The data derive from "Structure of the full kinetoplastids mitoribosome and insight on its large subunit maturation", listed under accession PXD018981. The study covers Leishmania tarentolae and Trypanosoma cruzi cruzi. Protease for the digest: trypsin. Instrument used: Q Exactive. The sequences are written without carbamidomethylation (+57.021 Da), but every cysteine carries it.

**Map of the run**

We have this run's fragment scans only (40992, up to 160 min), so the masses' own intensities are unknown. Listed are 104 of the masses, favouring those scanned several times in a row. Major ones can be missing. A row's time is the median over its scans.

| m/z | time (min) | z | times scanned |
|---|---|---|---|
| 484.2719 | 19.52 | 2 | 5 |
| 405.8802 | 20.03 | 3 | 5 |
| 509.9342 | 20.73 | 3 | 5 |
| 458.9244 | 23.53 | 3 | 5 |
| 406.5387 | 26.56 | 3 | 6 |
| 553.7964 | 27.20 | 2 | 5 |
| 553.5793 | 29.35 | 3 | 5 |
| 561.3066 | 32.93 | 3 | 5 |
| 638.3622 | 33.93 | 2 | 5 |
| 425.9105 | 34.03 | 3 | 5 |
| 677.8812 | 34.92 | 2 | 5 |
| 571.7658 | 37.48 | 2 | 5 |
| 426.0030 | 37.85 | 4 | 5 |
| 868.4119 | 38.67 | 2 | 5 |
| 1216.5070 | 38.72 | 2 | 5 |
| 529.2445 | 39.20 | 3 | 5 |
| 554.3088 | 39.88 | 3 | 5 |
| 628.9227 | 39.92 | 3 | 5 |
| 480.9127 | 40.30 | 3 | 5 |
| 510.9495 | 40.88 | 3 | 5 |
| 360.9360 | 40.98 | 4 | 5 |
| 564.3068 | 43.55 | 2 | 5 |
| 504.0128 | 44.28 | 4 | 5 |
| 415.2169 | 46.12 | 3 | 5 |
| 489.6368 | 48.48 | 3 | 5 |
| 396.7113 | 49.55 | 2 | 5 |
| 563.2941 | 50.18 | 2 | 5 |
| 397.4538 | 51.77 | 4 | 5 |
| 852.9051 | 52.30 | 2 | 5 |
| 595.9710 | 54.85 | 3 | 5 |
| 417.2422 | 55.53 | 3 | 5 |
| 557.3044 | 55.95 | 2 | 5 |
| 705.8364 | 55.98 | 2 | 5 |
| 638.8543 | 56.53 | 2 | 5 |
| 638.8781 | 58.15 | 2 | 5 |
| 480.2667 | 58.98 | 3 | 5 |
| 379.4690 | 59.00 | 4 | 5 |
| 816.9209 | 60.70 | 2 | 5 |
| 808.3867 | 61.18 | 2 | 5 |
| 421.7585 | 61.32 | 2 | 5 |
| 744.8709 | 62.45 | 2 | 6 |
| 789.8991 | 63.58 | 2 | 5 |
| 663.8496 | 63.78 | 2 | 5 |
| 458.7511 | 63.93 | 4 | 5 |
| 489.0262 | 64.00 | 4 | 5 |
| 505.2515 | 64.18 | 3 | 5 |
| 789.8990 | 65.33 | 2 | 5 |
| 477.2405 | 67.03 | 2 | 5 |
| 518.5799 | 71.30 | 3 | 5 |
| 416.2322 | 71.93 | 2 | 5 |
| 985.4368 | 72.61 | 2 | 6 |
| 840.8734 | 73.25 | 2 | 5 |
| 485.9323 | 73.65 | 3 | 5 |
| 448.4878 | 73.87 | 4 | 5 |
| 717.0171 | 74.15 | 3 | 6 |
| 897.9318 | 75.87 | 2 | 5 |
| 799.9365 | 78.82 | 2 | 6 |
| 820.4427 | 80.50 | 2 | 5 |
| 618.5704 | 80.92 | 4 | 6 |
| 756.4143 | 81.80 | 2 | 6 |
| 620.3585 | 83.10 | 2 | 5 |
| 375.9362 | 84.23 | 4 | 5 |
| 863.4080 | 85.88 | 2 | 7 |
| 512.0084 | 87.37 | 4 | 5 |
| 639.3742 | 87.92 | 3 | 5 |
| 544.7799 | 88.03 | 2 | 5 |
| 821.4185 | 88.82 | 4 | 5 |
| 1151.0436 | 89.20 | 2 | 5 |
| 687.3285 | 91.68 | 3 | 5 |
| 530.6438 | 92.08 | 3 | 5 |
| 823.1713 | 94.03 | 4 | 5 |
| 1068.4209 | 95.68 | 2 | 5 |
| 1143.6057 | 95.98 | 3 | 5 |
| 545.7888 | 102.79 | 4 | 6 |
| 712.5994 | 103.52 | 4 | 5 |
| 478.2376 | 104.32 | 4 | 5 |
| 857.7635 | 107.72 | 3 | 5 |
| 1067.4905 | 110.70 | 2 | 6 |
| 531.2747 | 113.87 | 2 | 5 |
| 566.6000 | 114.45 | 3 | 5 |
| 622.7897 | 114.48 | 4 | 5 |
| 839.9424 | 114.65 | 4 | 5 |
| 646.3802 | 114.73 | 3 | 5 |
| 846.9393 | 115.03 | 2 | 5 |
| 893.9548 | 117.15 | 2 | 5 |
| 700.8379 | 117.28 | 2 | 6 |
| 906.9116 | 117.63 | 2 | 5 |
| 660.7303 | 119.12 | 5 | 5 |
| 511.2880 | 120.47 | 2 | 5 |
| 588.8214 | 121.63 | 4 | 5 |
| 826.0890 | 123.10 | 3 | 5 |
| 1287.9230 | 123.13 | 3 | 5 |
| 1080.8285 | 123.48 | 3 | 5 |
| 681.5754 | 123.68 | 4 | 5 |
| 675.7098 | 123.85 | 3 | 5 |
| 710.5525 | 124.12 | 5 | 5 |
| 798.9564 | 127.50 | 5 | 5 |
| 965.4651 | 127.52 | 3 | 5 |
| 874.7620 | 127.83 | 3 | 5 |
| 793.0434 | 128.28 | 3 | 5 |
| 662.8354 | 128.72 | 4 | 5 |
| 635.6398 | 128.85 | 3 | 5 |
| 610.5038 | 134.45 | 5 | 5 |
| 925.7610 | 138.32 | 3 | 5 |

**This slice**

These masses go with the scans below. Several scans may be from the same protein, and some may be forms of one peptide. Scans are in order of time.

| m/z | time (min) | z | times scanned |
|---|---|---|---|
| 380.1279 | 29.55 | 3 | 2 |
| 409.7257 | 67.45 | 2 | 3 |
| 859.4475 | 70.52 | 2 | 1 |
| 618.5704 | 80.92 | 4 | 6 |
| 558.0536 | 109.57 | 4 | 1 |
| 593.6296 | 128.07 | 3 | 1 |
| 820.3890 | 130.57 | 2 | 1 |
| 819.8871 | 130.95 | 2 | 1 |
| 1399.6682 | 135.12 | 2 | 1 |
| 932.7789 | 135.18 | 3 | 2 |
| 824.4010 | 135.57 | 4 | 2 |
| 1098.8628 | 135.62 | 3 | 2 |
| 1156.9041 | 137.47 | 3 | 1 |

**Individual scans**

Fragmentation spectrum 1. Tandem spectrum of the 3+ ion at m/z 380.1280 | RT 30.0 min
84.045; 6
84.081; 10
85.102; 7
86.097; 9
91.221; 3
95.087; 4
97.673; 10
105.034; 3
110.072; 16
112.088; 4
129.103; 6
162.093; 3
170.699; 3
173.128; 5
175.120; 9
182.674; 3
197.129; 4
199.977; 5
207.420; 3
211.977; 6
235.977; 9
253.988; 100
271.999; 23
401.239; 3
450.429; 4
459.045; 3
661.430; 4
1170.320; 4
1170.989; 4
Annotation: nothing assigned
Match: none found

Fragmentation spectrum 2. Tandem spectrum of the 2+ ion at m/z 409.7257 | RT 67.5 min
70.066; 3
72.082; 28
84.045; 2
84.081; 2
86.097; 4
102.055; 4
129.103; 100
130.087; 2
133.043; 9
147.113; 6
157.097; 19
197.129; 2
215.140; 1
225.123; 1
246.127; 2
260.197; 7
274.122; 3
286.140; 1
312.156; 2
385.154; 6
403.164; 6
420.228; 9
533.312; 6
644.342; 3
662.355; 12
Annotation: y(1) +K 147.113, y(2) +L 260.197, y(3) +C 420.228, y(4) +L 533.312, y(5) +E 662.355, b(2) +GV 157.097, b(3) +E 286.140, y(1)-NH3 130.087, y(5)-H2O 644.342, a(2) 129.103, internal LC-CO 246.127, internal LC 274.122, internal ELC-H2O 385.154, internal ELC 403.164, imm V 72.082, imm E-H2O 84.045, imm K-NH3 84.081, imm L/I 86.097, imm E 102.055, imm C(cam) 133.043
Match: GVELCLK (0.99)
Source protein: Pyruvate dehydrogenase E1 component subunit beta (C3747_20g79, A0A2V2XA32, Trypanosoma cruzi)

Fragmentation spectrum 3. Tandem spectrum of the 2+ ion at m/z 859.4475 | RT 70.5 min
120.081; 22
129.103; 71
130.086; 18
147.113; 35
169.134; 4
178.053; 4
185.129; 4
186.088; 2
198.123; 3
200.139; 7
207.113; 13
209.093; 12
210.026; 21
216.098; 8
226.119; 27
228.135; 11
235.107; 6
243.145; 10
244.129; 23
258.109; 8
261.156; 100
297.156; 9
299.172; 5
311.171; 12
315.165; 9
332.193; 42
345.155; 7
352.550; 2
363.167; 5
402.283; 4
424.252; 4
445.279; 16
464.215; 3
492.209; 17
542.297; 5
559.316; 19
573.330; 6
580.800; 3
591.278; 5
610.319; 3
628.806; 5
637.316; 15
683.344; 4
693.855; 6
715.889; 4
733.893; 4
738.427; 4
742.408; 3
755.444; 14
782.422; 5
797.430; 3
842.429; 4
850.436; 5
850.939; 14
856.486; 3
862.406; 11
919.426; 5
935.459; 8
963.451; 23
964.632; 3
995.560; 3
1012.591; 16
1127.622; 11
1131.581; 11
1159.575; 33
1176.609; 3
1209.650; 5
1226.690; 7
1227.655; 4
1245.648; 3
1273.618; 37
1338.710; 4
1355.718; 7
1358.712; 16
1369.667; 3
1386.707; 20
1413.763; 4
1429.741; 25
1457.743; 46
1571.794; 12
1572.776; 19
Annotation: y(1) +K 147.113, y(2) +N 261.156, y(3) +A 332.193, y(4) +L 445.279, y(5) +N 559.316, y(7) +PV 755.444, y(8) +T 856.486, y(9) +R 1012.591, y(10) +D 1127.622, y(11) +V 1226.690, y(12) +E 1355.718, y(13)++ +Q 742.408, b(2) +FS 235.107, b(3) +Q 363.167, b(4) +E 492.209, b(5) +V 591.278, b(7) +DR 862.406, b(8) +T 963.451, b(10) +PV 1159.575, b(11) +N 1273.618, b(11)++ 637.316, b(12) +L 1386.707, b(12)++ 693.855, b(13) +A 1457.743, b(14) +N 1571.794, y(1)-H2O 129.103, y(1)-NH3 130.086, y(2)-H2O 243.145, y(2)-NH3 244.129, y(3)-NH3 315.165, y(5)-NH3 542.297, y(7)-NH3 738.427, y(9)-NH3 995.560, y(11)-NH3 1209.650, y(12)-NH3 1338.710, y(13)-NH3++ 733.893, b(3)-H2O 345.155, b(11)-NH3++ 628.806, b(12)-NH3 1369.667, a(2) 207.113, a(4) 464.215, a(8) 935.459, a(10) 1131.581, a(12) 1358.712, a(13) 1429.741, precursor-H2O++ 850.436, precursor-NH3++ 850.939, internal LA 185.129, internal AN 186.088, internal NL-CO 200.139, internal SQ 216.098, internal NL 228.135, internal QE 258.109, internal NLA 299.172, internal PVN 311.171, imm F 120.081
Match: FSQEVDRTPVNLANK (0.99)
Source protein: Uncharacterized protein (LtaPh_1301300, A0A640KC34)

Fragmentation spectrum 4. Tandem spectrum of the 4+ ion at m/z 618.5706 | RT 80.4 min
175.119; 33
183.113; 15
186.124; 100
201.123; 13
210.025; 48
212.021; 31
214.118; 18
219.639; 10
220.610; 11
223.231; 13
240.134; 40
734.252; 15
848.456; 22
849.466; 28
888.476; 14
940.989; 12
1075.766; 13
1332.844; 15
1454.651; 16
Annotation: nothing assigned
Match: no confident match

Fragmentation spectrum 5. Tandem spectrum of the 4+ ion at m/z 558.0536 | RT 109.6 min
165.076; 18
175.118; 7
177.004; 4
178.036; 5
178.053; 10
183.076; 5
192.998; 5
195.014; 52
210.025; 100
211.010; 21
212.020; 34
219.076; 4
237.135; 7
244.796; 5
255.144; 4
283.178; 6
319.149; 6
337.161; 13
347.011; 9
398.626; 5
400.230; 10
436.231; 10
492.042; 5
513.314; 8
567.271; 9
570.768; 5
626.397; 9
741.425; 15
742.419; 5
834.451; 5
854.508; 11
Annotation: y(1) +R 175.118, b(3) +[+42.0106]-MII 400.230, b(4) +I 513.314, b(5) +I 626.397
Match: [+42.0106]-MIIIIIIIMNAGDNMGKGNR (0.35)
Source protein: SWI/SNF-related matrix-associated actin-dependent regulator of chromatin subfamily-related (C3747_11g449, A0A2V2XDZ9, Trypanosoma cruzi), if the peptide is right

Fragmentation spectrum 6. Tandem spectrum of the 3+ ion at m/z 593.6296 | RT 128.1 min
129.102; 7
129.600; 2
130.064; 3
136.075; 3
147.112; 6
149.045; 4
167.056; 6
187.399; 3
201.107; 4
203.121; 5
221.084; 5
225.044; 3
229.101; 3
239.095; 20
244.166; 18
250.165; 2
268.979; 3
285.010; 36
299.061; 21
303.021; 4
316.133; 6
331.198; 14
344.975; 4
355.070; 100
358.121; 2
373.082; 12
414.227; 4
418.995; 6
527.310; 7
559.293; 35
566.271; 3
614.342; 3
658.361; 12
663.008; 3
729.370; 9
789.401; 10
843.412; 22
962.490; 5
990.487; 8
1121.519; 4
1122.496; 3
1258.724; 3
Annotation: y(1) +K 147.112, y(2) +P 244.166, y(3) +S 331.198, y(5) +PM 559.293, y(6) +V 658.361, y(7) +M 789.401, b(3) +RWA 414.227, b(4) +L 527.310, b(5) +S 614.342, b(6) +D 729.370, b(7) +N 843.412, b(8) +F 990.487, b(9) +M 1121.519, y(1)-H2O 129.102, a(8) 962.490, internal PMS 316.133
Match: RWALSDNFMVPMSPK (0.99)
Source protein: Uncharacterized protein (LtaPh_1301300, A0A640KC34)

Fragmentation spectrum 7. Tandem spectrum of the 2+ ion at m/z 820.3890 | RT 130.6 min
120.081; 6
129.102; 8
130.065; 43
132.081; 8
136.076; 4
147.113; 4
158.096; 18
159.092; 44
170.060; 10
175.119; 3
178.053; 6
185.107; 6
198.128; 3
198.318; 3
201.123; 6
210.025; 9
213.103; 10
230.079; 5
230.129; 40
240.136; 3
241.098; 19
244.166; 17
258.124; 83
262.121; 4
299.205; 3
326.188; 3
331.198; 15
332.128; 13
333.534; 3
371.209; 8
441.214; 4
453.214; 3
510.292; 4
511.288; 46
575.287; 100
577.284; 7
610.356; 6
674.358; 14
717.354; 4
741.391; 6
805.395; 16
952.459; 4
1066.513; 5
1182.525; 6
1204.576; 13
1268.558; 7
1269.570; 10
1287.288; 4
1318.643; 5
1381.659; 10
Annotation: y(1) +K 147.113, y(2) +P 244.166, y(3) +S 331.198, y(5) +PM[+15.9949] 575.287, y(6) +V 674.358, y(7) +M 805.395, y(8) +F 952.459, y(9) +N 1066.513, y(11) +SD 1268.558, y(12) +L 1381.659, b(2) +WA 258.124, b(3) +L 371.209, y(1)-H2O 129.102, y(5)-CH4SO 511.288, y(6)-CH4SO 610.356, y(11)-CH4SO 1204.576, a(2) 230.129, internal LS 201.123, internal DN 230.079, internal NF 262.121, internal PM[+15.9949]S 332.128, imm F 120.081, imm W 159.092, y(11) isotope 1269.570
Match: WALSDNFMVPM[+15.9949]SPK via the M+1 peak (0.99)
Source protein: Uncharacterized protein (LtaPh_1301300, A0A640KC34)

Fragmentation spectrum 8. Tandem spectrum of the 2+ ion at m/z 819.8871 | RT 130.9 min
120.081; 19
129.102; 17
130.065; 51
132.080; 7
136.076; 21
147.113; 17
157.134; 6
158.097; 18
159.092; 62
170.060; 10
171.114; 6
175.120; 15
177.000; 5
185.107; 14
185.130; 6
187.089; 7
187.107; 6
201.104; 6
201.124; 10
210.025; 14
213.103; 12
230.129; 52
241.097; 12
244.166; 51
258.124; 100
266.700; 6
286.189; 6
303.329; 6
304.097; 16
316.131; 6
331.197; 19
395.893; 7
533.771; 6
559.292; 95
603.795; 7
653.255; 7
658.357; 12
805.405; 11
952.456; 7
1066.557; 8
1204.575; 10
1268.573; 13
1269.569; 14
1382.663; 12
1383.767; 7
Against scan 6, the neutral mass is about 140.11 Da lighter. The peaks in common include scan 6's y(1), y(2), y(3), y(5) and y(6).
Annotation: y(1) +K 147.113, y(2) +P 244.166, y(3) +S 331.197, y(5) +PM 559.292, y(6) +V 658.357, y(7) +M[+15.9949] 805.405, y(8) +F 952.456, y(11) +SDN 1268.573, b(2) +WA 258.124, y(1)-H2O 129.102, y(11)-CH4SO 1204.575, a(2) 230.129, internal AL-CO 157.134, internal AL 185.130, internal LS 201.124, internal PMS 316.131, imm F 120.081, imm W 159.092, y(11) isotope 1269.569
Match: WALSDNFM[+15.9949]VPMSPK (0.99)
Source protein: Uncharacterized protein (LtaPh_1301300, A0A640KC34)

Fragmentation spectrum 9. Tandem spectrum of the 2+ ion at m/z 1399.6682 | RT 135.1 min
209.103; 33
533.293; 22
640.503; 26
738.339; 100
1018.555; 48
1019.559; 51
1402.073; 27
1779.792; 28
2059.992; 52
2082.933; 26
Annotation: y(5) 533.293, y(10) 1018.555, b(2) +HA 209.103, b(7) 738.339, y(10) isotope 1019.559
Match: HAGETLEPNTMFATYDPAAFVSDAIK via the M+2 peak (0.60)
Source protein: Uncharacterized protein (LtaPh_1301300, A0A640KC34), if the peptide is right

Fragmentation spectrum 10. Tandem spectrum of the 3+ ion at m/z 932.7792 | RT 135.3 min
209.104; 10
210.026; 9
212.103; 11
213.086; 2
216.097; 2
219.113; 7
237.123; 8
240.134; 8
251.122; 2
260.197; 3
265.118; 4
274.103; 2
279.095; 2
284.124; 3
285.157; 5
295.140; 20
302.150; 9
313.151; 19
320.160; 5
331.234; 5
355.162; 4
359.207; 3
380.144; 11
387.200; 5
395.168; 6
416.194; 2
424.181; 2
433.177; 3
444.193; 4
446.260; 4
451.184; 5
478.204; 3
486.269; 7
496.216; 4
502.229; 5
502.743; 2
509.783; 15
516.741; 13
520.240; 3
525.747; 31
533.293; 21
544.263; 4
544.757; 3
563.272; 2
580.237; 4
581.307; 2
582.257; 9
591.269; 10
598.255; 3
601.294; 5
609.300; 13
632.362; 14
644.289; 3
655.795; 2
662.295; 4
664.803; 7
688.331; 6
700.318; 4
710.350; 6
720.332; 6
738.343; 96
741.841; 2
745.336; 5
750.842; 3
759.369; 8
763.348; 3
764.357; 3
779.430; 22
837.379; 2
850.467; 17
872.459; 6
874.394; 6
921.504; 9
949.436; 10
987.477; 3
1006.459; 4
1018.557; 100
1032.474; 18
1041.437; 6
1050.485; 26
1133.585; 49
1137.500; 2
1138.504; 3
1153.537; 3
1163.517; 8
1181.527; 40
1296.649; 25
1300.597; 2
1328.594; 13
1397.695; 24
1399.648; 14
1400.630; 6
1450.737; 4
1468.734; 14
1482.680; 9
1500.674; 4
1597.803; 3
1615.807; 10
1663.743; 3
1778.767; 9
Annotation: y(2) +IK 260.197, y(3) +A 331.234, y(4) +D 446.260, y(5) +S 533.293, y(6) +V 632.362, y(7) +F 779.430, y(8) +A 850.467, y(9) +A 921.504, y(10) +P 1018.557, y(10)++ 509.783, y(11) +D 1133.585, y(12) +Y 1296.649, y(13) +T 1397.695, y(14) +A 1468.734, y(15) +F 1615.807, b(2) +HA 209.104, b(4) +GE 395.168, b(5) +T 496.216, b(6) +L 609.300, b(7) +E 738.343, b(9) +PN 949.436, b(10) +T 1050.485, b(10)++ 525.747, b(11) +M 1181.527, b(11)++ 591.269, b(12) +F 1328.594, b(12)++ 664.803, b(13)++ +A 700.318, b(14) +T 1500.674, b(14)++ 750.842, b(15) +Y 1663.743, b(16) +D 1778.767, y(15)-H2O 1597.803, b(5)-H2O 478.204, b(7)-H2O 720.332, b(10)-H2O 1032.474, b(10)-H2O++ 516.741, b(11)-H2O 1163.517, b(11)-H2O++ 582.257, b(12)-H2O++ 655.795, b(14)-H2O 1482.680, b(14)-H2O++ 741.841, a(6) 581.307, a(7) 710.350, a(11) 1153.537, a(12) 1300.597, internal PN 212.103, internal DP 213.086, internal NT 216.097, internal FA 219.113, internal TY-CO 237.123, internal PAA 240.134, internal TY 265.118, internal SDA 274.103, internal YD 279.095, internal DPA 284.124, internal PNT-H2O 295.140, internal FAT-H2O 302.150, internal PNT 313.151, internal FAT 320.160, internal DPAA 355.162, internal TYD 380.144, internal PAAF 387.200, internal PNTM 444.193, internal ATYD 451.184, internal PAAFV 486.269, internal PNTMFA 662.295
Match: HAGETLEPNTMFATYDPAAFVSDAIK (0.99)
Source protein: Uncharacterized protein (LtaPh_1301300, A0A640KC34)

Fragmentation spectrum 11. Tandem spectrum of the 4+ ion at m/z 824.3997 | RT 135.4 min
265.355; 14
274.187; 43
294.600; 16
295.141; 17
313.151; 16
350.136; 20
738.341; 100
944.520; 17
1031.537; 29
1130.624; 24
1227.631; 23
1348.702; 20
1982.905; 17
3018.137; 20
Against scan 10, this peptide measures about 498.25 Da heavier. The peaks in common include that scan's b(7). Moved by the same mass: that scan's y(4) to 944.520 (y(8) here), y(5) to 1031.537 (y(9) here), y(6) to 1130.624 (y(10) here), y(8) to 1348.702 (y(12) here).
Annotation: y(2) +VR 274.187, y(8) 944.520, y(9) +S 1031.537, y(10) +V 1130.624, y(12) +AF 1348.702, b(7) 738.341, internal PNT-H2O 295.141, internal PNT 313.151
Match: HAGETLEPNTMFATYDPAAFVSDAIKQDVR (0.60)
Source protein: Uncharacterized protein (LtaPh_1301300, A0A640KC34), if the peptide is right

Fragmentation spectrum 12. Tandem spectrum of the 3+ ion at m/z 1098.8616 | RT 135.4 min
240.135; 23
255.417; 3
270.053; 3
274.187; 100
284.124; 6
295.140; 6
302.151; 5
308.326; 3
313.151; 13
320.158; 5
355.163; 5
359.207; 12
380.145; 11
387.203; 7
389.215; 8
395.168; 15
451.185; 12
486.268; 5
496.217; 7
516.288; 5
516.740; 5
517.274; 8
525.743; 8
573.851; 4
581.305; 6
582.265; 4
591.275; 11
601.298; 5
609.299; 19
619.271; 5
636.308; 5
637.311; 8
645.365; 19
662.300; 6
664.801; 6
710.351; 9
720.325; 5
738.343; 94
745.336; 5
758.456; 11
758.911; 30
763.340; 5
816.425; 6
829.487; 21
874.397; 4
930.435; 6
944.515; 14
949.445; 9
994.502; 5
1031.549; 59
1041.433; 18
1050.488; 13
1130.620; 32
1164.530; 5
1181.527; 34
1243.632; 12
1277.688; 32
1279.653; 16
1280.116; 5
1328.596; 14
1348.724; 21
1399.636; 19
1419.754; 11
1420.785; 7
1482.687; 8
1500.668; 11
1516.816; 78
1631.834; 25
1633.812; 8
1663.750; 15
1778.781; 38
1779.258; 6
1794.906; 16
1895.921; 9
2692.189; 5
Relative to scan 10, this peptide measures about 498.25 Da heavier. Recurring here: that scan's b(10)++, b(11), b(11)++, b(12), b(12)++, b(14), b(15) and b(16). Moved by the same mass: that scan's y(2) to 758.456 (y(6) here), y(3) to 829.487 (y(7) here), y(4) to 944.515 (y(8) here), y(5) to 1031.549 (y(9) here), y(6) to 1130.620 (y(10) here).
Annotation: y(2) +VR 274.187, y(3) +D 389.215, y(4) +Q 517.274, y(5) +K 645.365, y(6) +I 758.456, y(7) +A 829.487, y(8) +D 944.515, y(9) +S 1031.549, y(10) +V 1130.620, y(11) +F 1277.688, y(12) +A 1348.724, y(13) +A 1419.754, y(14) +P 1516.816, y(14)++ 758.911, y(15) +D 1631.834, y(15)++ 816.425, y(16) +Y 1794.906, b(4) 395.168, b(5) +T 496.217, b(6) +L 609.299, b(7) +E 738.343, b(9) +PN 949.445, b(10) +T 1050.488, b(10)++ 525.743, b(11) +M 1181.527, b(11)++ 591.275, b(12) +F 1328.596, b(12)++ 664.801, b(13) +A 1399.636, b(14) +T 1500.668, b(15) +Y 1663.750, b(16) +D 1778.781, b(7)-H2O 720.325, b(10)-H2O++ 516.740, b(11)-H2O++ 582.265, b(14)-H2O 1482.687, a(6) 581.305, a(7) 710.351, internal PAA 240.135, internal DPA 284.124, internal PNT-H2O 295.140, internal FAT-H2O 302.151, internal PNT 313.151, internal FAT 320.158, internal DPAA 355.163, internal TYD 380.145, internal PAAF 387.203, internal ATYD 451.185, internal PAAFV 486.268, internal PNTMFA 662.300
Match: HAGETLEPNTMFATYDPAAFVSDAIKQDVR (0.99)
Source protein: Uncharacterized protein (LtaPh_1301300, A0A640KC34)

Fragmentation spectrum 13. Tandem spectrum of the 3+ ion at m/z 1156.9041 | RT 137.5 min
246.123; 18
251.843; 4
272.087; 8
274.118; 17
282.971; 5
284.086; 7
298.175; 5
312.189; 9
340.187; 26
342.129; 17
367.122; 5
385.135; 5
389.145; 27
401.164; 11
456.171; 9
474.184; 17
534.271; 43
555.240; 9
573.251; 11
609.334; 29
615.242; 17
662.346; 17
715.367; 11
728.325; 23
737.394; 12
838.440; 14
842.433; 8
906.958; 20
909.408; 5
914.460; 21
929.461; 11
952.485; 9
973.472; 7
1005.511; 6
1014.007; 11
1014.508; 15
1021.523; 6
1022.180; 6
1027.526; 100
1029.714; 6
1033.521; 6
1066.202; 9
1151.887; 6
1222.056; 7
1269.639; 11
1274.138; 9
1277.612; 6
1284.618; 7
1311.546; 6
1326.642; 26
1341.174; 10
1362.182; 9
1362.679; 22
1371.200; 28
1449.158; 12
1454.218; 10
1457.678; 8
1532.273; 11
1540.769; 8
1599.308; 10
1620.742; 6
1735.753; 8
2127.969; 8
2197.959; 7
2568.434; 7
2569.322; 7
Annotation: y(4) 534.271, y(9) 973.472, y(12)++ +PPR 662.346, y(15)++ +FGR 842.433, y(16)++ +E 906.958, y(18)++ +VD 1014.007, y(24)++ 1371.200, y(27)++ +PEI 1540.769, y(27)+++ 1027.526, b(2) +SW 274.118, b(3) +D 389.145, b(5) +PE 615.242, b(6) +I 728.325, y(18)-NH3++ 1005.511, y(24)-H2O++ 1362.182, y(24)-NH3++ 1362.679, y(27)-NH3++ 1532.273, b(18)-H2O 2127.969, a(2) 246.123, internal PEI 340.187, internal DPE 342.129, internal PLFLED 715.367, y(18)++ isotope 1014.508
Match: SWDPEIPLFLEDVDEFGRPPRPVAGDMVER (0.90)
Source protein: Uncharacterized protein (LtaPh_1301300, A0A640KC34)
Further peaks fit a co-eluting peptide: VEGDTAPLSASPFAYVEDYMGSNMVTGAPEHVK/3 at m/z 1157.20, with b(4) 401.164, b(6) 573.251, y(5) 609.334, y(7) 737.394, y(8) 838.440, y(13) 1326.642, y(14) 1457.678, y(15) 1620.742

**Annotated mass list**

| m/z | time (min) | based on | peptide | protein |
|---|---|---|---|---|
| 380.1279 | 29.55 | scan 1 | unlabelled | - |
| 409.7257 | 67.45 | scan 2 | GVELCLK | Pyruvate dehydrogenase E1 component subunit beta (A0A2V2XA32) |
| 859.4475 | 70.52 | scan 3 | FSQEVDRTPVNLANK | Uncharacterized protein (A0A640KC34) |
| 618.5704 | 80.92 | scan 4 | unlabelled | - |
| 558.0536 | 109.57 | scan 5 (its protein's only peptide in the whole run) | [+42.0106]-MIIIIIIIMNAGDNMGKGNR (only a guess) | SWI/SNF-related matrix-associated actin-dependent regulator of chromatin subfamily-related (A0A2V2XDZ9), if the peptide is right (rests on one peptide) |
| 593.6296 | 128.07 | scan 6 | RWALSDNFMVPMSPK | Uncharacterized protein (A0A640KC34) |
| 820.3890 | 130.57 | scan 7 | WALSDNFMVPM[+15.9949]SPK via the M+1 peak | Uncharacterized protein (A0A640KC34) |
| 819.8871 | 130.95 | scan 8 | WALSDNFM[+15.9949]VPMSPK | Uncharacterized protein (A0A640KC34) |
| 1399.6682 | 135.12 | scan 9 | HAGETLEPNTMFATYDPAAFVSDAIK via the M+2 peak (uncertain) | Uncharacterized protein (A0A640KC34), if the peptide is right |
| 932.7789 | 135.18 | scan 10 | HAGETLEPNTMFATYDPAAFVSDAIK | Uncharacterized protein (A0A640KC34) |
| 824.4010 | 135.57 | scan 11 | HAGETLEPNTMFATYDPAAFVSDAIKQDVR (uncertain) | Uncharacterized protein (A0A640KC34), if the peptide is right |
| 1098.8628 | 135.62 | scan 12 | HAGETLEPNTMFATYDPAAFVSDAIKQDVR | Uncharacterized protein (A0A640KC34) |
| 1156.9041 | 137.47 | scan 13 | SWDPEIPLFLEDVDEFGRPPRPVAGDMVER | Uncharacterized protein (A0A640KC34) |

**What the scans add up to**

- Scans 3, 6, 7, 8, 10, 12 and 13: 6 peptides of Uncharacterized protein (LtaPh_1301300, A0A640KC34). These scans cover residues 145-174, 180-224 and 232-246 of its 254 residues. Scans 9 and 11 may belong here too.